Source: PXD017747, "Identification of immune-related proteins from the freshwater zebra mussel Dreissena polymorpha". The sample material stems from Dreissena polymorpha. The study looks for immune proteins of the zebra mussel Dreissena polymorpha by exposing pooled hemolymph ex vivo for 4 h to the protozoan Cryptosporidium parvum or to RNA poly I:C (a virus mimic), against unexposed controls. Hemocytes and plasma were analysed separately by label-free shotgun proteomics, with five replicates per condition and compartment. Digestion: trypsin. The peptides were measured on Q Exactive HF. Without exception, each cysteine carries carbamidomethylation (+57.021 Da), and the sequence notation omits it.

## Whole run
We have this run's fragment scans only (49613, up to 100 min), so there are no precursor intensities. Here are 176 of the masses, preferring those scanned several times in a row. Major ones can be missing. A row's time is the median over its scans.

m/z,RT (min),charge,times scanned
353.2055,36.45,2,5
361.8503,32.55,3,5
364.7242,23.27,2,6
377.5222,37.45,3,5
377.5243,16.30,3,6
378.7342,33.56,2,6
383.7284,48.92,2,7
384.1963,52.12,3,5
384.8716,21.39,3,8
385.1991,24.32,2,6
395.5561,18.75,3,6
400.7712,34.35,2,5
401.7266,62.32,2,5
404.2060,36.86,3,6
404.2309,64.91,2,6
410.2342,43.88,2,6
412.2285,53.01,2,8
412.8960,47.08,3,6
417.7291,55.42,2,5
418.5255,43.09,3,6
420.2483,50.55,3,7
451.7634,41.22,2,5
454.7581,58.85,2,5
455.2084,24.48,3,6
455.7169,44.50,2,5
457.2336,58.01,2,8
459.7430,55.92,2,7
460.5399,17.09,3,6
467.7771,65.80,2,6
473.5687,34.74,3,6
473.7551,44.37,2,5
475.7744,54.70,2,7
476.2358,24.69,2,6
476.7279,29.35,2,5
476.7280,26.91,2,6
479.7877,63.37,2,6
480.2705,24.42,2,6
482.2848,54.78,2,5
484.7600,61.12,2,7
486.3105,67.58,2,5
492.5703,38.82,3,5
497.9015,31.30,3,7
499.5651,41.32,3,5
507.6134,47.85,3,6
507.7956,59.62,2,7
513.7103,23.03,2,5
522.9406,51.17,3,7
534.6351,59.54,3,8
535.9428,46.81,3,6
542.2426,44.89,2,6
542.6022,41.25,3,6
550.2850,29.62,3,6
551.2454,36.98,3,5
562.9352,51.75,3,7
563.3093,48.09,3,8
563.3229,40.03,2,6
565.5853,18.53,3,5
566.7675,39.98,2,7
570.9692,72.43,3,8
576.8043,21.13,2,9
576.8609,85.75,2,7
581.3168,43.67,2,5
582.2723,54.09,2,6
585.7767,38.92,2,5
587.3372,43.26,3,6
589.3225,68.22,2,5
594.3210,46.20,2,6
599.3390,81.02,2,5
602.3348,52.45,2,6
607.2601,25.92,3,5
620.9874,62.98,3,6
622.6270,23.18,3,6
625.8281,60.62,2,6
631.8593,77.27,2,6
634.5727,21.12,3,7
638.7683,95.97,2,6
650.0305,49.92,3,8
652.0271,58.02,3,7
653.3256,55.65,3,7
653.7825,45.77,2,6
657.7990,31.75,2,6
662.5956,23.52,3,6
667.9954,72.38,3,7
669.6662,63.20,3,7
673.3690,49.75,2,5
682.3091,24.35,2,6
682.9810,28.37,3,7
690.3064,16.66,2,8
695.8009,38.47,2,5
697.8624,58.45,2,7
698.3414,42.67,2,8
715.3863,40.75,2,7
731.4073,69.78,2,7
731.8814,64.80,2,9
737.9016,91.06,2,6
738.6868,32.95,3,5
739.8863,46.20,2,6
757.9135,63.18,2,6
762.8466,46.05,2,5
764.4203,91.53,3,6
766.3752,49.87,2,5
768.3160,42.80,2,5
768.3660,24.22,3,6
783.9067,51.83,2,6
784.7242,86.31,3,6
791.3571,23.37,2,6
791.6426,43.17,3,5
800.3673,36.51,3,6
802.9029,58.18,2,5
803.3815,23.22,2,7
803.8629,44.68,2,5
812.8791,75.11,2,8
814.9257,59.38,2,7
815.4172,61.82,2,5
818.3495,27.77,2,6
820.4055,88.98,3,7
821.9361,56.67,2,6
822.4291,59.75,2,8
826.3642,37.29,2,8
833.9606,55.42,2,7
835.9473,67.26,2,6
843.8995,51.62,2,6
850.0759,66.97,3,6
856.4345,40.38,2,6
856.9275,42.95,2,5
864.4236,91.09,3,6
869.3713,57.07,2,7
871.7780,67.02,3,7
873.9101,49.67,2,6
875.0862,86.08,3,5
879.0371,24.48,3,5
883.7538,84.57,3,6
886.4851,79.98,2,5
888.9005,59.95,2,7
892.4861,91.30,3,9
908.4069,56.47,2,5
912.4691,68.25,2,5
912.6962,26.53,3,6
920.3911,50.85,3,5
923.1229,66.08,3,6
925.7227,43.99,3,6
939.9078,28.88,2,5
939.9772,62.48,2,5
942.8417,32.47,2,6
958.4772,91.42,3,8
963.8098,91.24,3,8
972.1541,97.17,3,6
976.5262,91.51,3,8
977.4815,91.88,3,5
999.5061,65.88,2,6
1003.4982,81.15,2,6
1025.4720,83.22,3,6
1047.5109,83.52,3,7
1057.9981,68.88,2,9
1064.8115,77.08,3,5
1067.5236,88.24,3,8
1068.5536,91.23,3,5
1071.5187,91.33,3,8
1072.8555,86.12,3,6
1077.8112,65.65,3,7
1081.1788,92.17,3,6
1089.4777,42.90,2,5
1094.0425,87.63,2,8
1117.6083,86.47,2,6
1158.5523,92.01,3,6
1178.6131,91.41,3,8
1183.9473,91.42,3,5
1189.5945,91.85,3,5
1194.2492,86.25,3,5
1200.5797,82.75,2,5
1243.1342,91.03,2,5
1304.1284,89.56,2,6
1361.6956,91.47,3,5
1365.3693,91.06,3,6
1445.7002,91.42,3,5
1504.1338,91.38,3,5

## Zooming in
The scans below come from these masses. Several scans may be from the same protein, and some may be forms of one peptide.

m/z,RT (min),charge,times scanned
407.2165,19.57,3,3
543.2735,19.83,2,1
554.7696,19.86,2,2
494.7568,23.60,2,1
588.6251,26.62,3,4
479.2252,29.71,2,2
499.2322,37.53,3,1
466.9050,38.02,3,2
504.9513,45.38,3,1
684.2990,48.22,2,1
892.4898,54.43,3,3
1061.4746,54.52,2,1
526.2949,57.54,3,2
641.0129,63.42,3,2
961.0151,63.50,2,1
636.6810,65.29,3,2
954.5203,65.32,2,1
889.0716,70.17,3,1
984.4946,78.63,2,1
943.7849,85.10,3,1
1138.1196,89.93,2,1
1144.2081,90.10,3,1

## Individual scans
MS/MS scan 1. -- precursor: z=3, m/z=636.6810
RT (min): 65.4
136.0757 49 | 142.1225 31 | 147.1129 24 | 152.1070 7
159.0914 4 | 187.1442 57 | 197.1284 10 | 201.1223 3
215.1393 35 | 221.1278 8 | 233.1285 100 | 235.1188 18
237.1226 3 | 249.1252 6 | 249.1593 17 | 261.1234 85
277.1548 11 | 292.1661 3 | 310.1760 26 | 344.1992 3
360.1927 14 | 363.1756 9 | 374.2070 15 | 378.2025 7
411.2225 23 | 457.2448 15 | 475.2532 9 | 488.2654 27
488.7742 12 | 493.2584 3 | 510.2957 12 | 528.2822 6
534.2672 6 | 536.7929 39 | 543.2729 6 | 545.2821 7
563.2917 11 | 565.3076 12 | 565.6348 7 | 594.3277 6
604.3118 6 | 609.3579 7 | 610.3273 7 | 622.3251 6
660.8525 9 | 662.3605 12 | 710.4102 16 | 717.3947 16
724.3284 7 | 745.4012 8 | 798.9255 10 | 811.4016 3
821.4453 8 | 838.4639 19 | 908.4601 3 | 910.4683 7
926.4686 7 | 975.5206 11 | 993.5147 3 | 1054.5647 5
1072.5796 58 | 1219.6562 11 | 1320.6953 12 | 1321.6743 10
Explained peaks:
| m/z | ion |
|---|---|
| 136.0757 | immonium Y |
| 147.1129 | y1 |
| 187.1442 | a2 |
| 197.1284 | b2-H2O |
| 201.1223 | int(TV) |
| 215.1393 | b2 |
| 221.1278 | int(TF-CO) |
| 233.1285 | int(PY-CO) |
| 235.1188 | int(PH) |
| 249.1252 | int(TF) |
| 249.1593 | int(YI-CO) |
| 261.1234 | int(PY) |
| 277.1548 | int(YI) |
| 292.1661 | y2-H2O |
| 310.1760 | y2 |
| 360.1927 | int(YIT-H2O) |
| 363.1756 | int(PHQ) |
| 374.2070 | int(PYI) |
| 378.2025 | int(YIT) |
| 411.2225 | y3 |
| 457.2448 | b4-H2O |
| 475.2532 | b4 |
| 488.2654 | y8++ |
| 510.2957 | y4 |
| 528.2822 | y9-NH3++ |
| 536.7929 | y9++ |
| 563.2917 | int(PHQTV) |
| 565.3076 | y14+++ |
| 609.3579 | y5 |
| 610.3273 | y10++ |
| 622.3251 | int(PYITF) |
| 660.8525 | y11++ |
| 662.3605 | int(PHQTVV) |
| 710.4102 | y6 |
| 717.3947 | y12++ |
| 798.9255 | y13++ |
| 821.4453 | y7-NH3 |
| 838.4639 | y7 |
| 975.5206 | y8 |
| 1054.5647 | y9-H2O |
| 1072.5796 | y9 |
| 1219.6562 | y10 |
| 1320.6953 | y11 |
Peptide matches:
#1 ITPYITFPHQTVVTYK, 0.99
Protein: a variant or close relative of Sushi domain-containing protein (DPMN_150157, A0A9D4FFV8)

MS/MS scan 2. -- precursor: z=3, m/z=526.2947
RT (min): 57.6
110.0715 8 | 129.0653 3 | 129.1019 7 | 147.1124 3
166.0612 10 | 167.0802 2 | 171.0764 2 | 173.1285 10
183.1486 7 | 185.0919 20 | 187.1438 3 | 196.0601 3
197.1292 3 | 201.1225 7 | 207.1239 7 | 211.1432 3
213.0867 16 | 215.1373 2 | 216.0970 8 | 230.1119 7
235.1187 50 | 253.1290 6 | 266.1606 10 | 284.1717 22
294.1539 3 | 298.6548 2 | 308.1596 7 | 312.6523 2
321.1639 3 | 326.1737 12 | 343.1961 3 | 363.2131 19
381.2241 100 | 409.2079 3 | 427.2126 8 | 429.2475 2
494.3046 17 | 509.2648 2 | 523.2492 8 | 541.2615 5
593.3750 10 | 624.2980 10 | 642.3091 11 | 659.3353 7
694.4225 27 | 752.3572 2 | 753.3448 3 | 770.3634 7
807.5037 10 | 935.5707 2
Explained peaks:
| m/z | ion |
|---|---|
| 110.0715 | immonium H |
| 129.1019 | y1-H2O |
| 147.1124 | y1 |
| 173.1285 | int(TV-CO) |
| 183.1486 | int(PL-CO) |
| 185.0919 | a2 |
| 187.1438 | int(LT-CO) |
| 197.1292 | int(LT-H2O) |
| 201.1225 | int(TV) |
| 207.1239 | int(PH-CO) |
| 211.1432 | int(PL) |
| 213.0867 | b2 |
| 215.1373 | int(LT) |
| 216.0970 | int(TN) |
| 230.1119 | int(TQ) |
| 235.1187 | int(PH) |
| 266.1606 | y2-H2O |
| 284.1717 | y2 |
| 308.1596 | b3-H2O |
| 326.1737 | b3 |
| 343.1961 | int(TQI) |
| 363.2131 | y3-H2O |
| 381.2241 | y3 |
| 409.2079 | b4-H2O |
| 427.2126 | b4 |
| 494.3046 | y4 |
| 523.2492 | b5-H2O |
| 541.2615 | b5 |
| 593.3750 | y5 |
| 624.2980 | b6-H2O |
| 642.3091 | b6 |
| 694.4225 | y6 |
| 752.3572 | b7-H2O |
| 753.3448 | b7-NH3 |
| 770.3634 | b7 |
| 807.5037 | y7 |
| 935.5707 | y8 |
Peptide matches:
#1 DPLTNTQITVIPHK, 0.98
Protein: Uncharacterized protein (DPMN_037776, A0A9D4RML7)

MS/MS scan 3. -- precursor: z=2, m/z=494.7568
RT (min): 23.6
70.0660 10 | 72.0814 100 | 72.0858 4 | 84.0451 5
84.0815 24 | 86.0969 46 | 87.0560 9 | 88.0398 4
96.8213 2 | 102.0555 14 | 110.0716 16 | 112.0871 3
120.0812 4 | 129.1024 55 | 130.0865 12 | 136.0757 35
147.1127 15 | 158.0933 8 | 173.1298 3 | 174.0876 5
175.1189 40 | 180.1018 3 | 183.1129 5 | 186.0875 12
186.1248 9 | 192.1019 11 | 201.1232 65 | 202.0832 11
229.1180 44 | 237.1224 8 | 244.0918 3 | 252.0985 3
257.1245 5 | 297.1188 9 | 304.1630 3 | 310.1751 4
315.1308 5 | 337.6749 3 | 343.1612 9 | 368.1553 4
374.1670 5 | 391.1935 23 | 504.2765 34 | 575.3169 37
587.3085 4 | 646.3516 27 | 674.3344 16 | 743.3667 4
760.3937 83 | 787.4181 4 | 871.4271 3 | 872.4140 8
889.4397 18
Explained peaks:
| m/z | ion |
|---|---|
| 72.0814 | immonium V |
| 84.0451 | immonium E-H2O |
| 86.0969 | immonium L/I |
| 87.0560 | immonium N |
| 102.0555 | immonium E |
| 112.0871 | immonium R-NH3 |
| 158.0933 | y1-NH3 |
| 175.1189 | y1 |
| 186.0875 | int(NA) |
| 201.1232 | a2 |
| 229.1180 | b2 |
| 244.0918 | int(EN) |
| 257.1245 | int(NAA) |
| 297.1188 | int(ENA-H2O) |
| 304.1630 | y2 |
| 315.1308 | int(ENA) |
| 343.1612 | b3 |
| 374.1670 | y3-NH3 |
| 391.1935 | y3 |
| 504.2765 | y4 |
| 575.3169 | y5 |
| 646.3516 | y6 |
| 743.3667 | y7-NH3 |
| 760.3937 | y7 |
| 871.4271 | y8-H2O |
| 872.4140 | y8-NH3 |
| 889.4397 | y8 |
Peptide matches:
#1 VENAALSER, 0.99
Protein: Sushi domain-containing protein (DPMN_150157, A0A9D4FFV8)

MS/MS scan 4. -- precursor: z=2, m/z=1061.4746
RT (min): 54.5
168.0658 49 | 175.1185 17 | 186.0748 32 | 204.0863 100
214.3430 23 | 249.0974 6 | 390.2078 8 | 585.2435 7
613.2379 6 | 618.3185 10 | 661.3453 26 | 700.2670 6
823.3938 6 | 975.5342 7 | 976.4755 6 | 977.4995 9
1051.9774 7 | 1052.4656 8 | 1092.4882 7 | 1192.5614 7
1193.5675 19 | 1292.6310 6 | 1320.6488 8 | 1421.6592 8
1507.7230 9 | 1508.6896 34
Explained peaks:
| m/z | ion |
|---|---|
| 175.1185 | y1 |
| 585.2435 | a6 |
| 613.2379 | b6 |
| 661.3453 | y5 |
| 700.2670 | b7 |
| 976.4755 | y8 |
| 1051.9774 | prec-NH3++ |
| 1192.5614 | y10 |
| 1193.5675 | y10 M+1 |
| 1507.7230 | y13 |
Peptide matches:
#1 GTMGEHSEVTDTVDVSNWR selected as M+2, 0.90
Protein: Arginine kinase (DPMN_086967, A0A9D4KTA2)

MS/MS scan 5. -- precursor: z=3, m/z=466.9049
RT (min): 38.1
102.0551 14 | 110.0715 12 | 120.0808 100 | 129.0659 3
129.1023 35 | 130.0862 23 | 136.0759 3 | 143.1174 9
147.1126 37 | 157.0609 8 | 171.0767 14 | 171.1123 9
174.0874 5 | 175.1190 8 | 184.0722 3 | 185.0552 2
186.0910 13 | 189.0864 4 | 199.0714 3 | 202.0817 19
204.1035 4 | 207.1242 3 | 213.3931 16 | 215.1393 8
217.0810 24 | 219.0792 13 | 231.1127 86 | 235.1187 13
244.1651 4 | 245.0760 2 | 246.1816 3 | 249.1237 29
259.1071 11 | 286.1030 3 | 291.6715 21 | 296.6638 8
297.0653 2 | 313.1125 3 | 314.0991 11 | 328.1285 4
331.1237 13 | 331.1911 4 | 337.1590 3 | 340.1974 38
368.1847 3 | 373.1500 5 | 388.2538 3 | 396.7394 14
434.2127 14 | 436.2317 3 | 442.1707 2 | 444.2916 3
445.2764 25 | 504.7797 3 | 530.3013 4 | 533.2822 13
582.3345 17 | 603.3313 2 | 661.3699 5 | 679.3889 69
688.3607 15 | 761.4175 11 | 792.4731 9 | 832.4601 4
Explained peaks:
| m/z | ion |
|---|---|
| 102.0551 | a1 |
| 110.0715 | immonium H |
| 120.0808 | immonium F |
| 129.0659 | int(GA) |
| 129.1023 | y1-H2O |
| 130.0862 | y1-NH3 |
| 143.1174 | int(AV-CO) |
| 147.1126 | y1 |
| 171.1123 | int(AV) |
| 174.0874 | int(NS-CO) |
| 184.0722 | int(NS-H2O) |
| 189.0864 | int(SE-CO) |
| 199.0714 | int(SE-H2O) |
| 202.0817 | int(NS) |
| 207.1242 | int(PH-CO) |
| 217.0810 | int(SE) |
| 235.1187 | int(PH) |
| 246.1816 | y2 |
| 249.1237 | a2 |
| 259.1071 | b2-H2O |
| 291.6715 | y6++ |
| 313.1125 | int(NSE-H2O) |
| 331.1237 | int(NSE) |
| 337.1590 | int(HGAA) |
| 340.1974 | y7++ |
| 373.1500 | b3-H2O |
| 388.2538 | y4 |
| 396.7394 | y8++ |
| 434.2127 | int(PHGAA) |
| 445.2764 | y5 |
| 504.7797 | y10++ |
| 533.2822 | int(PHGAAV) |
| 582.3345 | y6 |
| 679.3889 | y7 |
| 792.4731 | y8 |
Peptide matches:
#1 EFNSELPHGAAVK, 0.99
Protein: Sushi domain-containing protein (DPMN_150157, A0A9D4FFV8)

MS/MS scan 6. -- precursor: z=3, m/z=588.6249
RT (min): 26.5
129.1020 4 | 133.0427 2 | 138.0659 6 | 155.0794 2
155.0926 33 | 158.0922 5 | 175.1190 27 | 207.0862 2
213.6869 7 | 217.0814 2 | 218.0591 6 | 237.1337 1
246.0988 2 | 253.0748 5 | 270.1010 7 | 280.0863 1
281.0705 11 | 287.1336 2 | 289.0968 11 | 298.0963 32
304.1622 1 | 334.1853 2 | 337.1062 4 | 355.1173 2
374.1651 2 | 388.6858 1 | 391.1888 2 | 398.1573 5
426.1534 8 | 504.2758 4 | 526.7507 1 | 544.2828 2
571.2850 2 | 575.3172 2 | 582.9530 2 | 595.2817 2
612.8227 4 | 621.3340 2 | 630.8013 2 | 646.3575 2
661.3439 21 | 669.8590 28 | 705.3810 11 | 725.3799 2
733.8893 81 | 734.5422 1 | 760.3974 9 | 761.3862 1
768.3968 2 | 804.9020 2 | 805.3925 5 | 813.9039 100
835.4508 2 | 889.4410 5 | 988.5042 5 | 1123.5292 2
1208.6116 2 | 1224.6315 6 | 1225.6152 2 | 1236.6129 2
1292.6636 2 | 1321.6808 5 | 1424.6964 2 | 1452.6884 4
Compared with scan 3, this peptide measures about 775.35 Da heavier. Recurring here: scan 3's y1, y2, y3, y4, y5, y6, y7 and y8.
Explained peaks:
| m/z | ion |
|---|---|
| 133.0427 | immonium C(cam) |
| 158.0922 | y1-NH3 |
| 175.1190 | y1 |
| 217.0814 | int(SE) |
| 218.0591 | int(CG) |
| 270.1010 | a2 |
| 280.0863 | b2-H2O |
| 287.1336 | y2-NH3 |
| 289.0968 | int(CGA) |
| 298.0963 | b2 |
| 304.1622 | y2 |
| 337.1062 | b3-H2O |
| 355.1173 | b3 |
| 374.1651 | y3-NH3 |
| 388.6858 | b7++ |
| 391.1888 | y3 |
| 426.1534 | b4 |
| 504.2758 | y4 |
| 575.3172 | y5 |
| 582.9530 | prec-NH3+++ |
| 595.2817 | b11++ |
| 612.8227 | y11-NH3++ |
| 621.3340 | y11++ |
| 630.8013 | b12++ |
| 646.3575 | y6 |
| 661.3439 | y12-NH3++ |
| 669.8590 | y12++ |
| 705.3810 | y13++ |
| 725.3799 | y14-NH3++ |
| 733.8893 | y14++ |
| 760.3974 | y7 |
| 804.9020 | y15-H2O++ |
| 805.3925 | y15-NH3++ |
| 813.9039 | y15++ |
| 889.4410 | y8 |
| 988.5042 | y9 |
| 1224.6315 | y11-NH3 |
| 1321.6808 | y12-NH3 |
Peptide matches:
#1 HCGAPPRVENAALSER, 0.99
Protein: Sushi domain-containing protein (DPMN_150157, A0A9D4FFV8)

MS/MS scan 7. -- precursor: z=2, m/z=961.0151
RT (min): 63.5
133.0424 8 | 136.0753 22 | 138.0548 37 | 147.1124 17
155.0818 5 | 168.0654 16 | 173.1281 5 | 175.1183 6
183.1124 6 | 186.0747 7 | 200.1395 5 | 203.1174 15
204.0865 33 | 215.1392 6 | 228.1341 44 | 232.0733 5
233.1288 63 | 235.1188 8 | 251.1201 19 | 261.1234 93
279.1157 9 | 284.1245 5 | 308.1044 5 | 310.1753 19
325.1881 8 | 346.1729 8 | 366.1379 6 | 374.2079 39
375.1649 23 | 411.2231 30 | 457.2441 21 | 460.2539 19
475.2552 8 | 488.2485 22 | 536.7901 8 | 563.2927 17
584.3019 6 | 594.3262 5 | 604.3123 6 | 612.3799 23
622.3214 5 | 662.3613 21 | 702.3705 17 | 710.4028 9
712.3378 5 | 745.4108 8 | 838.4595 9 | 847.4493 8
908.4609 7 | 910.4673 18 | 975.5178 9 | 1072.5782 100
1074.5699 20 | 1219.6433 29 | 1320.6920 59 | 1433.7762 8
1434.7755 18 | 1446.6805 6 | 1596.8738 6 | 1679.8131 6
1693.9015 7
Explained peaks:
| m/z | ion |
|---|---|
| 136.0753 | immonium Y |
| 147.1124 | y1 |
| 200.1395 | a2 |
| 215.1392 | int(IT) |
| 228.1341 | b2 |
| 233.1288 | int(PY-CO) |
| 235.1188 | int(PH) |
| 261.1234 | int(PY) |
| 310.1753 | y2 |
| 325.1881 | b3 |
| 346.1729 | int(TFP) |
| 374.2079 | int(PYI) |
| 375.1649 | int(NPY) |
| 411.2231 | y3 |
| 460.2539 | a4 |
| 475.2552 | int(PYIT) |
| 488.2485 | b4 |
| 536.7901 | y9++ |
| 563.2927 | int(PHQTV) |
| 584.3019 | b5-NH3 |
| 622.3214 | int(PYITF) |
| 662.3613 | int(PHQTVV) |
| 710.4028 | y6 |
| 838.4595 | y7 |
| 847.4493 | y14++ |
| 975.5178 | y8 |
| 1072.5782 | y9 |
| 1219.6433 | y10 |
| 1320.6920 | y11 |
| 1433.7762 | y12 |
| 1693.9015 | y14 |
Peptide matches:
#1 INPYITFPHQTVVTYK, 0.99
Protein: Sushi domain-containing protein (DPMN_150157, A0A9D4FFV8)

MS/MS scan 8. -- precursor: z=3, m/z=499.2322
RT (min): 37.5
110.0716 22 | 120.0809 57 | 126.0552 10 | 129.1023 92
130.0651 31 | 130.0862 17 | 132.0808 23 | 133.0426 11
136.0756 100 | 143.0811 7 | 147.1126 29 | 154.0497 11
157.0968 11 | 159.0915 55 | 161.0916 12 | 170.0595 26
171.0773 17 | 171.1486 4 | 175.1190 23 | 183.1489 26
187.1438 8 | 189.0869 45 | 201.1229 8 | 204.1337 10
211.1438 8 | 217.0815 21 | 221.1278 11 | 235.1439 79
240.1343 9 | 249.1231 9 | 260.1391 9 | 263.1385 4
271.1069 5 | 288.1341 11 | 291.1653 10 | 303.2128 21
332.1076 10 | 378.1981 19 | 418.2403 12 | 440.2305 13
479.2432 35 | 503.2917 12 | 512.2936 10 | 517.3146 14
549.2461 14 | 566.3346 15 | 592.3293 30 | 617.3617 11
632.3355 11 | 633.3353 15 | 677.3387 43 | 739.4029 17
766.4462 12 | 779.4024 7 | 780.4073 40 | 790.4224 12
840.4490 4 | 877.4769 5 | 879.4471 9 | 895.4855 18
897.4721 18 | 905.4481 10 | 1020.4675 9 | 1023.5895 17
Explained peaks:
| m/z | ion |
|---|---|
| 129.1023 | y1-H2O |
| 130.0862 | y1-NH3 |
| 133.0426 | immonium C(cam) |
| 147.1126 | y1 |
| 159.0915 | immonium W |
| 260.1391 | a2 |
| 288.1341 | b2 |
| 303.2128 | y2 |
| 418.2403 | y3 |
| 677.3387 | y5 |
| 790.4224 | y6 |
| 905.4481 | y7 |
| 1020.4675 | y8 |
Peptide matches:
#1 WTSTDDICVDRK, 0.99
Protein: Sushi domain-containing protein (DPMN_150157, A0A9D4FFV8)

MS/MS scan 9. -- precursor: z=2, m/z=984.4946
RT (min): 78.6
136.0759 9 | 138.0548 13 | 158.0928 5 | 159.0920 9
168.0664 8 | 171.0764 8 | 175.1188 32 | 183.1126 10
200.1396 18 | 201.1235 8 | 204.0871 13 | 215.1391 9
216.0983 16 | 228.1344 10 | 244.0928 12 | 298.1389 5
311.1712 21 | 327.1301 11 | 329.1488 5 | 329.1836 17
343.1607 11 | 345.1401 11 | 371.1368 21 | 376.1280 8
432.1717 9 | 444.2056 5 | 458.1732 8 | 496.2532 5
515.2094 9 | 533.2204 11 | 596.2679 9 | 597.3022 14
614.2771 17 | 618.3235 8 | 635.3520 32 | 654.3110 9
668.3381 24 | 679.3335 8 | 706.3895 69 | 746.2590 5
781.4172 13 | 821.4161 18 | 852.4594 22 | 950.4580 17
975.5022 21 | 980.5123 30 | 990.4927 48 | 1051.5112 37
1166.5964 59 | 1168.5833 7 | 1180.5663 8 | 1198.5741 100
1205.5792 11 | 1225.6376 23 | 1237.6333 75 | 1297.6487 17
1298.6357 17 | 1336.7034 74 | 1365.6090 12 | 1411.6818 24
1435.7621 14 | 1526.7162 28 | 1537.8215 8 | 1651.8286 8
Explained peaks:
| m/z | ion |
|---|---|
| 136.0759 | immonium Y |
| 158.0928 | y1-NH3 |
| 175.1188 | y1 |
| 215.1391 | b2 |
| 311.1712 | b3-H2O |
| 329.1488 | int(DNV) |
| 329.1836 | b3 |
| 343.1607 | int(NID) |
| 618.3235 | y5-NH3 |
| 635.3520 | y5 |
| 654.3110 | b6-NH3 |
| 706.3895 | y6 |
| 821.4161 | y7 |
| 950.4580 | y8 |
| 1051.5112 | y9 |
| 1180.5663 | y10-H2O |
| 1198.5741 | y10 |
| 1297.6487 | y11 |
| 1411.6818 | y12 |
| 1526.7162 | y13 |
Peptide matches:
#1 LTNIDNVFTEDAPYSLR, 0.90
Protein: Uncharacterized protein (DPMN_118365, A0A9D4GMZ2)

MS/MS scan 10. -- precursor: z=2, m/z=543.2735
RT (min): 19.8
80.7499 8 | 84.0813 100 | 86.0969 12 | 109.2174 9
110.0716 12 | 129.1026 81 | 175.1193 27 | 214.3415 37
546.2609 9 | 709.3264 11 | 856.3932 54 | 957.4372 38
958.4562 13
Explained peaks:
| m/z | ion |
|---|---|
| 84.0813 | immonium K-NH3 |
| 175.1193 | y1 |
| 546.2609 | y5 |
| 709.3264 | y6 |
| 856.3932 | y7 |
| 957.4372 | y8 |
Peptide matches:
#1 KTFYNAGER, 0.99
Protein: Sushi domain-containing protein (DPMN_150157, A0A9D4FFV8)

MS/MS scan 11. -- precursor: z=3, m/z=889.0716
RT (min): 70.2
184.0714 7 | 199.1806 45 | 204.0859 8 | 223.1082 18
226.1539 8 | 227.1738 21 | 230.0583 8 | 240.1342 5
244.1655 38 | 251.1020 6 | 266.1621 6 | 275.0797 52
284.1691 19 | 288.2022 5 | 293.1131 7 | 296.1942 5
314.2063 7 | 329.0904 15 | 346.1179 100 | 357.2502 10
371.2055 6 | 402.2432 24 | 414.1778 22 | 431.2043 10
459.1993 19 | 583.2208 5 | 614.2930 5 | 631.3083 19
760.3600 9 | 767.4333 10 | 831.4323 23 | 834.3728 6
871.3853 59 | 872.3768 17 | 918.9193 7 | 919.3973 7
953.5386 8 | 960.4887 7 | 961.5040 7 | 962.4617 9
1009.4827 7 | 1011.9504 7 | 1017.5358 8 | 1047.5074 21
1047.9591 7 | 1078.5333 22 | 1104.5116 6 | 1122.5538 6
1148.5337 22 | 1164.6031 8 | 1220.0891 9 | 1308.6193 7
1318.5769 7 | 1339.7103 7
Explained peaks:
| m/z | ion |
|---|---|
| 266.1621 | y2-H2O |
| 275.0797 | b2 |
| 284.1691 | y2 |
| 329.0904 | b3-NH3 |
| 346.1179 | b3 |
| 459.1993 | b4 |
| 631.3083 | y10++ |
| 834.3728 | y6 |
| 918.9193 | y15++ |
| 962.4617 | y7 |
| 1011.9504 | y16++ |
| 1148.5337 | y9 |
Peptide matches:
#1 CNAIIAWMDSNQLADKEEYEHK, 0.90
Protein: Heat shock protein 70 (DPMN_076442, A0A9D3YMD1)

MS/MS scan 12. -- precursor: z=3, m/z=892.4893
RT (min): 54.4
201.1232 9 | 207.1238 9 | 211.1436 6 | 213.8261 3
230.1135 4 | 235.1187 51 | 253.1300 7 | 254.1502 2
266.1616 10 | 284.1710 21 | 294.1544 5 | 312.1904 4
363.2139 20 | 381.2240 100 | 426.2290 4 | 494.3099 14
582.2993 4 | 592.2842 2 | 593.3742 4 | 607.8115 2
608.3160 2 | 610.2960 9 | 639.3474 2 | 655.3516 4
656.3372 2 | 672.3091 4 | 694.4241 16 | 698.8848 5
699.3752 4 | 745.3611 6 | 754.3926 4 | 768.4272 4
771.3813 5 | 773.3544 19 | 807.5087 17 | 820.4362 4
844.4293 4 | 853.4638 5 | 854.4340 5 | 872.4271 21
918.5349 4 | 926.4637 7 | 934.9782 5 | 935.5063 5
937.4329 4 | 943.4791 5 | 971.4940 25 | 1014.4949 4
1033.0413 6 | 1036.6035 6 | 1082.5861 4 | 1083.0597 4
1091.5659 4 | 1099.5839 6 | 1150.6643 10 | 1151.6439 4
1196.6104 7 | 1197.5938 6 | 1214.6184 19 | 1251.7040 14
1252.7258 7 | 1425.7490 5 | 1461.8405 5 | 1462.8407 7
Relative to scan 2, the neutral mass is about 1098.58 Da heavier. Shared peaks include that scan's y2, y3, y4, y5, y6 and y7.
Explained peaks:
| m/z | ion |
|---|---|
| 201.1232 | b2 |
| 207.1238 | int(PH-CO) |
| 211.1436 | int(PL) |
| 230.1135 | int(TQ) |
| 235.1187 | int(PH) |
| 254.1502 | b3-H2O |
| 266.1616 | y2-H2O |
| 284.1710 | y2 |
| 312.1904 | int(PLT) |
| 363.2139 | y3-H2O |
| 381.2240 | y3 |
| 494.3099 | y4 |
| 582.2993 | a7 |
| 592.2842 | b7-H2O |
| 593.3742 | y5 |
| 607.8115 | b12++ |
| 608.3160 | b12++ M+1 |
| 610.2960 | b7 |
| 656.3372 | b13++ |
| 694.4241 | y6 |
| 745.3611 | a8 |
| 754.3926 | b15-H2O++ |
| 773.3544 | b8 |
| 807.5087 | y7 |
| 844.4293 | a9 |
| 872.4271 | b9 |
| 918.5349 | y8-NH3 |
| 926.4637 | b18-NH3++ |
| 934.9782 | b18++ |
| 971.4940 | b10 |
| 1033.0413 | b20-H2O++ |
| 1036.6035 | y9 |
| 1083.0597 | b21-NH3++ |
| 1091.5659 | b21++ |
| 1099.5839 | b11 |
| 1150.6643 | y10 |
| 1196.6104 | b12-H2O |
| 1197.5938 | b12-NH3 |
| 1214.6184 | b12 |
| 1251.7040 | y11 |
| 1461.8405 | y13 |
| 1462.8407 | y13 M+1 |
Peptide matches:
#1 VTAGGSHYVVKDPLTNTQITVIPHK, 0.99
Protein: Uncharacterized protein (DPMN_037776, A0A9D4RML7)

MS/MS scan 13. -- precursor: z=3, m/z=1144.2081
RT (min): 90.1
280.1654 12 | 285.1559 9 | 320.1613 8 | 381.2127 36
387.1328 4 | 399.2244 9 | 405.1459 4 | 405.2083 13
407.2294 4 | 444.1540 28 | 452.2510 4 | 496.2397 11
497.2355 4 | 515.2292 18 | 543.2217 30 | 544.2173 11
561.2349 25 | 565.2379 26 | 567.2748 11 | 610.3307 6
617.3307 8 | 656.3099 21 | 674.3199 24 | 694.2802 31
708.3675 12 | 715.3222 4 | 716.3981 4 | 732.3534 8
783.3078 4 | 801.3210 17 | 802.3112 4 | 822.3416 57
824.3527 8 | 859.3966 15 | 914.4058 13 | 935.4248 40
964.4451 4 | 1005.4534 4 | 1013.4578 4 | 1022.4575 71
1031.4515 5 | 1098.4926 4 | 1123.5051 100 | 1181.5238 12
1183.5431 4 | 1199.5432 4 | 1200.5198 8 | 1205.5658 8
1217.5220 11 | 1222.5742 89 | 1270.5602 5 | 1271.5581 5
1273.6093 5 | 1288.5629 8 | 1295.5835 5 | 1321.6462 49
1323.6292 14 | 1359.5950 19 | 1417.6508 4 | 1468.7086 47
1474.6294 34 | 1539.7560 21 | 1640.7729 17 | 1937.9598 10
Explained peaks:
| m/z | ion |
|---|---|
| 285.1559 | int(QGV) |
| 320.1613 | int(TAF) |
| 387.1328 | b3-H2O |
| 399.2244 | int(PSLT) |
| 405.1459 | b3 |
| 405.2083 | y3 |
| 444.1540 | b4-H2O |
| 497.2355 | b5-CH4SO |
| 543.2217 | b5-H2O |
| 561.2349 | b5 |
| 565.2379 | y4 |
| 617.3307 | int(PSLTAF) |
| 694.2802 | y5 |
| 822.3416 | y6 |
| 935.4248 | y7 |
| 1022.4575 | y8 |
Peptide matches:
#1 EM(+15.99)QGVFGQ(+0.98)GDTRSGPSLTAFVLISLQECTER, 0.50
#2 EM(+15.99)QGVFGQGDTRSGPSLTAFVLISLQECTER selected as M+1, 0.40
Either deamidation, or the instrument picked a heavier isotope.
Protein: Uncharacterized protein (DPMN_189342, A0A9D4I9E0)

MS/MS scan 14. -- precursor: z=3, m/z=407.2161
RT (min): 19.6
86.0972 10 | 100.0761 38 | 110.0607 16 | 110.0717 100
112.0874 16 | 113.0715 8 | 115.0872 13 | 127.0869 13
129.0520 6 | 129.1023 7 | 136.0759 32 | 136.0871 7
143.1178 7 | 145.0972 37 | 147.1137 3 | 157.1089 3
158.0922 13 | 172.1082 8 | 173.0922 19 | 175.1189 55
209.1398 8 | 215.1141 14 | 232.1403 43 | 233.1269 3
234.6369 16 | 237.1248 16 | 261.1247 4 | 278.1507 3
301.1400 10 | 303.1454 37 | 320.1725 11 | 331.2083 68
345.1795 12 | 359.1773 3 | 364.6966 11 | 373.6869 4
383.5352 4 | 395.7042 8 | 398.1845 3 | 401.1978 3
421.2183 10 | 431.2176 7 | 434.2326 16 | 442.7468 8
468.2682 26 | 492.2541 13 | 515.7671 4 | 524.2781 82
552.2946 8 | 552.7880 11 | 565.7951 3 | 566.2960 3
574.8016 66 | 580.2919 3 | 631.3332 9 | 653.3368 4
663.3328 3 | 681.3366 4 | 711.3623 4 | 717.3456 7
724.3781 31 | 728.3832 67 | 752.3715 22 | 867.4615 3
Explained peaks:
| m/z | ion |
|---|---|
| 110.0717 | immonium H |
| 112.0874 | immonium R-NH3 |
| 136.0759 | immonium Y |
| 145.0972 | a2 |
| 157.1089 | y1-H2O |
| 158.0922 | y1-NH3 |
| 173.0922 | b2 |
| 175.1189 | y1 |
| 215.1141 | y2-NH3 |
| 232.1403 | y2 |
| 233.1269 | int(PY-CO) |
| 234.6369 | y4++ |
| 261.1247 | int(PY) |
| 320.1725 | int(YR) |
| 331.2083 | y3 |
| 364.6966 | y6++ |
| 383.5352 | y9+++ |
| 398.1845 | int(PYH) |
| 421.2183 | int(TYR) |
| 434.2326 | y7-NH3++ |
| 442.7468 | y7++ |
| 468.2682 | y4 |
| 492.2541 | b4 |
| 515.7671 | y8-NH3++ |
| 524.2781 | y8++ |
| 565.7951 | y9-H2O++ |
| 566.2960 | y9-H2O++ M+1 |
| 574.8016 | y9++ |
| 580.2919 | int(YRPY) |
| 631.3332 | y5 |
| 711.3623 | y6-NH3 |
| 724.3781 | a6 |
| 728.3832 | y6 |
| 752.3715 | b6 |
| 867.4615 | y7-NH3 |
Peptide matches:
#1 ATYRPYHVGR, 0.99
Protein: Sushi domain-containing protein (DPMN_150157, A0A9D4FFV8)

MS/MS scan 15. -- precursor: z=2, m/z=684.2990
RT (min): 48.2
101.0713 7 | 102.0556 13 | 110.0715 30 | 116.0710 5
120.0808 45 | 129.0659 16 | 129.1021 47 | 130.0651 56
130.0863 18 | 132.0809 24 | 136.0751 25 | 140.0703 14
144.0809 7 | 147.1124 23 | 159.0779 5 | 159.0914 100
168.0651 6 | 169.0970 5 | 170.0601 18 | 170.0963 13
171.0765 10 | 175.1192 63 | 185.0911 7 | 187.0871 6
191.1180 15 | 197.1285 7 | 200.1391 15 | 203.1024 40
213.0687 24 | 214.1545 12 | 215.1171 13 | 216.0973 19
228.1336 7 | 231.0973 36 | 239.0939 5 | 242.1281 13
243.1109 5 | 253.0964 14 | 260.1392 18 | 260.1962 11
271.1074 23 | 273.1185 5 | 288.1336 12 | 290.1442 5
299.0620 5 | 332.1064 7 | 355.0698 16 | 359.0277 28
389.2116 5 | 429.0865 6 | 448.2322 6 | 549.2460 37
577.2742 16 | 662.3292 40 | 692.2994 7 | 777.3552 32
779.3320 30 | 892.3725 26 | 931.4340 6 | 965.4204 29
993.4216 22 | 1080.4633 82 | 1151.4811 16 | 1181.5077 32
Compared with scan 8, the neutral mass is about 128.09 Da lighter. Shared peaks include that scan's b2. Shifted by that mass: that scan's y2 to 175.1192 (y1 here), y3 to 290.1442 (y2 here), y5 to 549.2460 (y4 here), y6 to 662.3292 (y5 here), y7 to 777.3552 (y6 here).
Explained peaks:
| m/z | ion |
|---|---|
| 159.0914 | immonium W |
| 175.1192 | y1 |
| 260.1392 | a2 |
| 273.1185 | y2-NH3 |
| 288.1336 | b2 |
| 290.1442 | y2 |
| 332.1064 | int(TDD) |
| 389.2116 | y3 |
| 549.2460 | y4 |
| 662.3292 | y5 |
| 777.3552 | y6 |
| 892.3725 | y7 |
| 993.4216 | y8 |
| 1080.4633 | y9 |
| 1181.5077 | y10 |
Peptide matches:
#1 WTSTDDICVDR, 0.99
Protein: Sushi domain-containing protein (DPMN_150157, A0A9D4FFV8)

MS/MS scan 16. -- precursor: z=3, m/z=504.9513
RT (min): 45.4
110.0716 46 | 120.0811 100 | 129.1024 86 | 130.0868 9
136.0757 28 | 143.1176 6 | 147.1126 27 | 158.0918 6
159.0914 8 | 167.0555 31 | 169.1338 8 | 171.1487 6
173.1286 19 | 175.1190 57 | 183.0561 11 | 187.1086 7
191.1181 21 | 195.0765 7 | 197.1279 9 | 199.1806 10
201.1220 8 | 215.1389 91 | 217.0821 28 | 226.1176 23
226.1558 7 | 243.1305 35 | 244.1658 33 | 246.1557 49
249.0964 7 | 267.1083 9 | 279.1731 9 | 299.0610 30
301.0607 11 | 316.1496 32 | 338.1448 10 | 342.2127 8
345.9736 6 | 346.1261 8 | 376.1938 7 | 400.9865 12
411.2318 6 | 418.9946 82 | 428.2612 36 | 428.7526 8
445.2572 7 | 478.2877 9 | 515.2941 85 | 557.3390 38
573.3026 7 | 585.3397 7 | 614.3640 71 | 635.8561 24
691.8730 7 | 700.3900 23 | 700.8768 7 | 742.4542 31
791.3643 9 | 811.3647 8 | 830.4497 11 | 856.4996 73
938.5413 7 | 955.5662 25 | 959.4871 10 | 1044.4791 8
Explained peaks:
| m/z | ion |
|---|---|
| 158.0918 | y1-NH3 |
| 175.1190 | y1 |
| 215.1389 | a2 |
| 243.1305 | b2 |
| 316.1496 | int(TDV) |
| 342.2127 | int(VNK) |
| 346.1261 | int(ETD) |
| 411.2318 | y4-NH3 |
| 428.2612 | y4 |
| 428.7526 | y8++ |
| 478.2877 | y9++ |
| 515.2941 | y5 |
| 585.3397 | y11++ |
| 614.3640 | y6 |
| 635.8561 | y12++ |
| 691.8730 | y13-NH3++ |
| 700.3900 | y13++ |
| 742.4542 | y7 |
| 856.4996 | y8 |
| 938.5413 | y9-NH3 |
| 955.5662 | y9 |
Peptide matches:
#1 LETDVVNKVSPVGR, 0.99
Protein: Uncharacterized protein (DPMN_189342, A0A9D4I9E0)

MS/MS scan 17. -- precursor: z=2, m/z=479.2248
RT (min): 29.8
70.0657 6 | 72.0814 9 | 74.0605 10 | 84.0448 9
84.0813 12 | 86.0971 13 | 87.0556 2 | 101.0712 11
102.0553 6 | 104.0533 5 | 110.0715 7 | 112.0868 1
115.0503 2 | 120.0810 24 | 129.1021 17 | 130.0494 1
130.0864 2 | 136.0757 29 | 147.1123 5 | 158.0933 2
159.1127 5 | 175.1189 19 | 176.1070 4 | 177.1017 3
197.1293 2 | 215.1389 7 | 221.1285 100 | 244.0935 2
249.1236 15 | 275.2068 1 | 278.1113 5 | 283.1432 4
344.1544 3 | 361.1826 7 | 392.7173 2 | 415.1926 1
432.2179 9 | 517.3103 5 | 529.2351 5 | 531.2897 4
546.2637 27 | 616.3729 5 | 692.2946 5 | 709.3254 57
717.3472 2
Against scan 10, this peptide measures about 128.10 Da lighter. The peaks in common include scan 10's y1, y5 and y6.
Explained peaks:
| m/z | ion |
|---|---|
| 74.0605 | a1 |
| 84.0448 | immonium E-H2O |
| 87.0556 | immonium N |
| 102.0553 | immonium E |
| 112.0868 | immonium R-NH3 |
| 120.0810 | immonium F |
| 136.0757 | immonium Y |
| 158.0933 | y1-NH3 |
| 175.1189 | y1 |
| 221.1285 | a2 |
| 249.1236 | b2 |
| 278.1113 | int(YN) |
| 344.1544 | y3-NH3 |
| 361.1826 | y3 |
| 415.1926 | y4-NH3 |
| 432.2179 | y4 |
| 529.2351 | y5-NH3 |
| 546.2637 | y5 |
| 692.2946 | y6-NH3 |
| 709.3254 | y6 |
Peptide matches:
#1 TFYNAGER, 0.99
Protein: Sushi domain-containing protein (DPMN_150157, A0A9D4FFV8)

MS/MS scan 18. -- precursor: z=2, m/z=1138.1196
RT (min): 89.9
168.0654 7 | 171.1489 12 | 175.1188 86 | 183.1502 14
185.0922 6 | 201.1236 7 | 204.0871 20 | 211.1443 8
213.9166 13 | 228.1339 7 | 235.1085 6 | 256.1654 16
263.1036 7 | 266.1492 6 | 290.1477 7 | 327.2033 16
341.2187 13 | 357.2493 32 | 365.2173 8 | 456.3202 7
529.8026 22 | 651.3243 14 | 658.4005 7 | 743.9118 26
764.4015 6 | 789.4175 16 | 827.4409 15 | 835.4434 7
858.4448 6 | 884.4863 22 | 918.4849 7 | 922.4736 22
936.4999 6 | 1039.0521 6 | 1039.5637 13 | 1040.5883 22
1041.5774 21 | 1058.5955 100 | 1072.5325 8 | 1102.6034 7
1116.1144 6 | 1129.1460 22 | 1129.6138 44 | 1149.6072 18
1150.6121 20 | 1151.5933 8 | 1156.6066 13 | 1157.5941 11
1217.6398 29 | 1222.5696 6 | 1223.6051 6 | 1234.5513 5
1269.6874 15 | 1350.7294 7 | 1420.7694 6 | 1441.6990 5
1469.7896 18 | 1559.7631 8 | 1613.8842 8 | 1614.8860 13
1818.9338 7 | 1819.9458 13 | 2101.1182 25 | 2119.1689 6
Explained peaks:
| m/z | ion |
|---|---|
| 171.1489 | a2 |
| 175.1188 | y1 |
| 201.1236 | int(SL) |
| 228.1339 | int(VGA) |
| 256.1654 | b3 |
| 290.1477 | y2 |
| 327.2033 | b4 |
| 341.2187 | int(VGAL) |
| 658.4005 | y5 |
| 743.9118 | y13++ |
| 789.4175 | b8 |
| 827.4409 | y7-NH3 |
| 858.4448 | b9-H2O |
| 918.4849 | y16++ |
| 1039.0521 | y19++ |
| 1040.5883 | y9-H2O |
| 1041.5774 | y9-NH3 |
| 1058.5955 | y9 |
| 1102.6034 | b11 |
| 1129.6138 | prec-NH3++ |
| 1156.6066 | y10-NH3 |
| 1217.6398 | b12 |
| 1269.6874 | y11-NH3 |
| 1469.7896 | y13-NH3 |
| 1818.9338 | y16-NH3 |
| 1819.9458 | y16-NH3 M+1 |
| 2101.1182 | b20 |
Peptide matches:
#1 VVGALGYESLLDTLGEVIRDR, 0.99
Protein: Uncharacterized protein (DPMN_083588, A0A9D3Y9L5)

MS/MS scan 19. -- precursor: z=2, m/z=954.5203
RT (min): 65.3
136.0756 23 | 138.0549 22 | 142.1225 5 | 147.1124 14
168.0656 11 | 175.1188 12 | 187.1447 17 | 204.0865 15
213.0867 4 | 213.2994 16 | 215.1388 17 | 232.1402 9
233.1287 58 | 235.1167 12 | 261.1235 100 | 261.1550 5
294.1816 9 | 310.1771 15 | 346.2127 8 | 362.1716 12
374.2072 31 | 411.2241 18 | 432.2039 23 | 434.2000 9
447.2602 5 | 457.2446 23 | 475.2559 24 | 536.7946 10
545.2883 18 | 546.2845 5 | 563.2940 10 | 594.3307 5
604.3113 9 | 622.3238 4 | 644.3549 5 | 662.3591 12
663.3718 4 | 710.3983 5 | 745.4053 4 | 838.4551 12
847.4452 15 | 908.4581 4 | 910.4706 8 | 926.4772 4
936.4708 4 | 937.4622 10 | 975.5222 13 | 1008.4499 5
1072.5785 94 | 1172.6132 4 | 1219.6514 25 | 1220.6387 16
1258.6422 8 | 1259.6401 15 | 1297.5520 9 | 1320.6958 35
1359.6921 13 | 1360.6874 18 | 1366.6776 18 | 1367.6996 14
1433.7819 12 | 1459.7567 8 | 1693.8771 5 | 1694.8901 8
The same neutral mass as scan 1, at another charge and at about the same time. Recurring here: that scan's y3, y6, y7, y8, y9, y9++, y10 and y11.
Explained peaks:
| m/z | ion |
|---|---|
| 136.0756 | immonium Y |
| 147.1124 | y1 |
| 187.1447 | a2 |
| 215.1388 | b2 |
| 294.1816 | b3-H2O |
| 310.1771 | y2 |
| 362.1716 | int(TPY) |
| 374.2072 | int(PYI) |
| 411.2241 | y3 |
| 447.2602 | a4 |
| 457.2446 | b4-H2O |
| 475.2559 | b4 |
| 536.7946 | y9++ |
| 563.2940 | int(PHQTV) |
| 622.3238 | int(PYITF) |
| 662.3591 | int(PHQTVV) |
| 710.3983 | y6 |
| 838.4551 | y7 |
| 847.4452 | y14++ |
| 975.5222 | y8 |
| 1072.5785 | y9 |
| 1219.6514 | y10 |
| 1320.6958 | y11 |
| 1433.7819 | y12 |
| 1693.8771 | y14 |
| 1694.8901 | y14 M+1 |
Peptide matches:
#1 ITPYITFPHQTVVTYK, 0.99
Protein: a variant or close relative of Sushi domain-containing protein (DPMN_150157, A0A9D4FFV8)

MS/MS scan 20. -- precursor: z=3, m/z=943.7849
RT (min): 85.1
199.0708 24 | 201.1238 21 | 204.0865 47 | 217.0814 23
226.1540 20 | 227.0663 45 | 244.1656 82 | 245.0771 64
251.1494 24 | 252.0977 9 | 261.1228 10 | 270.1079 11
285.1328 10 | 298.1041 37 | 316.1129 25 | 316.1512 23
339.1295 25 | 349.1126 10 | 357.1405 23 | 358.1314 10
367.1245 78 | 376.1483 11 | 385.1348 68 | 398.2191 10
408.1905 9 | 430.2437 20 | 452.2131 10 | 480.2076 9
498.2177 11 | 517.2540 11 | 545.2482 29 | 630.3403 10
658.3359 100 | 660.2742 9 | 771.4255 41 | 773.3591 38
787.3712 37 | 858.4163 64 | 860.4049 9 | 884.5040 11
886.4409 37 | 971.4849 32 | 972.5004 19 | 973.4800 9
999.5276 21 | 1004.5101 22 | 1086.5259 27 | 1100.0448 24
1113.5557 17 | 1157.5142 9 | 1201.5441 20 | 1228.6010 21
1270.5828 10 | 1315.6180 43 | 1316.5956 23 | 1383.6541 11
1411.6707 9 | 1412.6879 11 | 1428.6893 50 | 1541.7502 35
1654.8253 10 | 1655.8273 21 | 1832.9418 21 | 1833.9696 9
Explained peaks:
| m/z | ion |
|---|---|
| 201.1238 | int(SI) |
| 217.0814 | a2 |
| 226.1540 | y2-H2O |
| 227.0663 | b2-H2O |
| 244.1656 | y2 |
| 245.0771 | b2 |
| 251.1494 | int(HL) |
| 261.1228 | int(PY) |
| 285.1328 | int(FH) |
| 298.1041 | b3-H2O |
| 316.1129 | b3 |
| 316.1512 | int(SID) |
| 376.1483 | int(DPY) |
| 385.1348 | b4-H2O |
| 398.2191 | int(FHL) |
| 408.1905 | int(PYF) |
| 430.2437 | y3 |
| 498.2177 | b5-H2O |
| 545.2482 | int(PYFH) |
| 658.3359 | y5 |
| 787.3712 | y6 |
| 858.4163 | y7 |
| 971.4849 | y8 |
| 1086.5259 | y9 |
| 1100.0448 | y18++ |
| 1201.5441 | y10 |
| 1270.5828 | b11-H2O |
| 1383.6541 | b12-H2O |
| 1411.6707 | y12-NH3 |
| 1428.6893 | y12 |
| 1541.7502 | y13 |
| 1654.8253 | y14 |
Peptide matches:
#1 EDASIDPYFHLILNDDLAENNWPK, 0.99
Protein: Arginine kinase (DPMN_086967, A0A9D4KTA2)

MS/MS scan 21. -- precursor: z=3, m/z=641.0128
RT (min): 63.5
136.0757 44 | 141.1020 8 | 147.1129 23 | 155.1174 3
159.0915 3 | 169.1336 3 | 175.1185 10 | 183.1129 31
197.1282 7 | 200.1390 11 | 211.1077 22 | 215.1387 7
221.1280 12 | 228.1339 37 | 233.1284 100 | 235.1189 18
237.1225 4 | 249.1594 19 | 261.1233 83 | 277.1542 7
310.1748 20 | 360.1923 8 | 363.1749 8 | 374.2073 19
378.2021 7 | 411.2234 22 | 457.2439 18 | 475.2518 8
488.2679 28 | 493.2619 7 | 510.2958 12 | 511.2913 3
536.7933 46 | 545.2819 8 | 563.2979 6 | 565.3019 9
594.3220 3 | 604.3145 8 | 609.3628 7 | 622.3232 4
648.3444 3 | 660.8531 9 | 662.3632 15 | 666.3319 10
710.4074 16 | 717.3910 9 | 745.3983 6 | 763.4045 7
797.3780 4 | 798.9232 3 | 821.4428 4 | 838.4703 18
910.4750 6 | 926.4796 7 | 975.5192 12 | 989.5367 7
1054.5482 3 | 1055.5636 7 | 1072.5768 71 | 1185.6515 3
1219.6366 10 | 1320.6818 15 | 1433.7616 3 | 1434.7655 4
The same neutral mass as scan 7, at another charge and at about the same time. The peaks in common include scan 7's y6, y7, y8, y9, y9++, y10, y11 and y12.
Explained peaks:
| m/z | ion |
|---|---|
| 136.0757 | immonium Y |
| 147.1129 | y1 |
| 197.1282 | int(IT-H2O) |
| 200.1390 | a2 |
| 211.1077 | b2-NH3 |
| 215.1387 | int(IT) |
| 228.1339 | b2 |
| 233.1284 | int(PY-CO) |
| 235.1189 | int(PH) |
| 249.1594 | int(YI-CO) |
| 261.1233 | int(PY) |
| 277.1542 | int(YI) |
| 310.1748 | y2 |
| 360.1923 | int(YIT-H2O) |
| 363.1749 | int(PHQ) |
| 374.2073 | int(PYI) |
| 378.2021 | int(YIT) |
| 411.2234 | y3 |
| 475.2518 | int(PYIT) |
| 488.2679 | y8++ |
| 493.2619 | y4-NH3 |
| 510.2958 | y4 |
| 536.7933 | y9++ |
| 565.3019 | y14+++ |
| 609.3628 | y5 |
| 622.3232 | int(PYITF) |
| 660.8531 | y11++ |
| 662.3632 | int(PHQTVV) |
| 710.4074 | y6 |
| 717.3910 | y12++ |
| 798.9232 | y13++ |
| 821.4428 | y7-NH3 |
| 838.4703 | y7 |
| 975.5192 | y8 |
| 1054.5482 | y9-H2O |
| 1055.5636 | y9-NH3 |
| 1072.5768 | y9 |
| 1219.6366 | y10 |
| 1320.6818 | y11 |
| 1433.7616 | y12 |
| 1434.7655 | y12 M+1 |
Peptide matches:
#1 INPYITFPHQTVVTYK, 0.99
Protein: Sushi domain-containing protein (DPMN_150157, A0A9D4FFV8)

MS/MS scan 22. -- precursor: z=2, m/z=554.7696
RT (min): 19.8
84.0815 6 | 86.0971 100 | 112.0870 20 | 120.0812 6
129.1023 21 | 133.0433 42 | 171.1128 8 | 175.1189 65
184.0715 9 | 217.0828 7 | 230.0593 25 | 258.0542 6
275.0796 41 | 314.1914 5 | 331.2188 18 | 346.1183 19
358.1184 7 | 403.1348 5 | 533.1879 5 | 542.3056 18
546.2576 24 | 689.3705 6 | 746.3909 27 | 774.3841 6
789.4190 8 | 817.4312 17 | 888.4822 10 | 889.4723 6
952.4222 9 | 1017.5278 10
Explained peaks:
| m/z | ion |
|---|---|
| 112.0870 | immonium R-NH3 |
| 120.0812 | immonium F |
| 133.0433 | a1 |
| 175.1189 | y1 |
| 258.0542 | b2-NH3 |
| 275.0796 | b2 |
| 314.1914 | y2-NH3 |
| 331.2188 | y2 |
| 346.1183 | b3 |
| 403.1348 | b4 |
| 533.1879 | b5-NH3 |
| 542.3056 | y4-NH3 |
| 546.2576 | prec-NH3++ |
| 689.3705 | y5-NH3 |
| 746.3909 | y6-NH3 |
| 817.4312 | y7-NH3 |
Peptide matches:
#1 CNAGFVERR, 0.90
Protein: Sushi domain-containing protein (DPMN_150157, A0A9D4FFV8)

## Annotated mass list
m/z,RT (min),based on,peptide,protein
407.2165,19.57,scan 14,ATYRPYHVGR,Sushi domain-containing protein (A0A9D4FFV8)
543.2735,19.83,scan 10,KTFYNAGER,Sushi domain-containing protein (A0A9D4FFV8)
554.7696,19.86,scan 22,CNAGFVERR,Sushi domain-containing protein (A0A9D4FFV8)
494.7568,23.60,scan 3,VENAALSER,Sushi domain-containing protein (A0A9D4FFV8)
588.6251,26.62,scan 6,HCGAPPRVENAALSER,Sushi domain-containing protein (A0A9D4FFV8)
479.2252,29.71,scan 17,TFYNAGER,Sushi domain-containing protein (A0A9D4FFV8)
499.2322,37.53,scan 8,WTSTDDICVDRK,Sushi domain-containing protein (A0A9D4FFV8)
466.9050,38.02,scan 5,EFNSELPHGAAVK,Sushi domain-containing protein (A0A9D4FFV8)
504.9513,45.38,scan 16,LETDVVNKVSPVGR,Uncharacterized protein (A0A9D4I9E0)
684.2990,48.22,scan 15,WTSTDDICVDR,Sushi domain-containing protein (A0A9D4FFV8)
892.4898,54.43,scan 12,VTAGGSHYVVKDPLTNTQITVIPHK,Uncharacterized protein (A0A9D4RML7)
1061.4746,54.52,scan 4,GTMGEHSEVTDTVDVSNWR selected as M+2,Arginine kinase (A0A9D4KTA2)
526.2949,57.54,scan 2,DPLTNTQITVIPHK,Uncharacterized protein (A0A9D4RML7)
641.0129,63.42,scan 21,INPYITFPHQTVVTYK,Sushi domain-containing protein (A0A9D4FFV8)
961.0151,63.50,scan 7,INPYITFPHQTVVTYK,Sushi domain-containing protein (A0A9D4FFV8)
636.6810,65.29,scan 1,ITPYITFPHQTVVTYK,a variant or close relative of Sushi domain-containing protein (A0A9D4FFV8)
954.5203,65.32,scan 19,ITPYITFPHQTVVTYK,a variant or close relative of Sushi domain-containing protein (A0A9D4FFV8)
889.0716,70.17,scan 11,CNAIIAWMDSNQLADKEEYEHK,Heat shock protein 70 (A0A9D3YMD1)
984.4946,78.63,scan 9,LTNIDNVFTEDAPYSLR,Uncharacterized protein (A0A9D4GMZ2)
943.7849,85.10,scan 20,EDASIDPYFHLILNDDLAENNWPK,Arginine kinase (A0A9D4KTA2)
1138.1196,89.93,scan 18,VVGALGYESLLDTLGEVIRDR,Uncharacterized protein (A0A9D3Y9L5)
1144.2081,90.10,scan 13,EM(+15.99)QGVFGQ(+0.98)GDTRSGPSLTAFVLISLQECTER (uncertain),Uncharacterized protein (A0A9D4I9E0)

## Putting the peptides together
- Scans 1, 3, 5, 6, 7, 8, 10, 14, 15, 17, 19, 21 and 22: 11 peptides of Sushi domain-containing protein (DPMN_150157, A0A9D4FFV8) or of its close relatives.
- Scans 2 and 12: 2 peptides of Uncharacterized protein (DPMN_037776, A0A9D4RML7). These scans cover residues 72-96 of its 163 residues.
- Scans 4 and 20: 2 peptides of Arginine kinase (DPMN_086967, A0A9D4KTA2). These scans cover residues 17-40 and 354-372 of its 401 residues.
- Scans 13 and 16: 2 peptides of Uncharacterized protein (DPMN_189342, A0A9D4I9E0). These scans cover residues 133-146 and 737-767 of its 770 residues.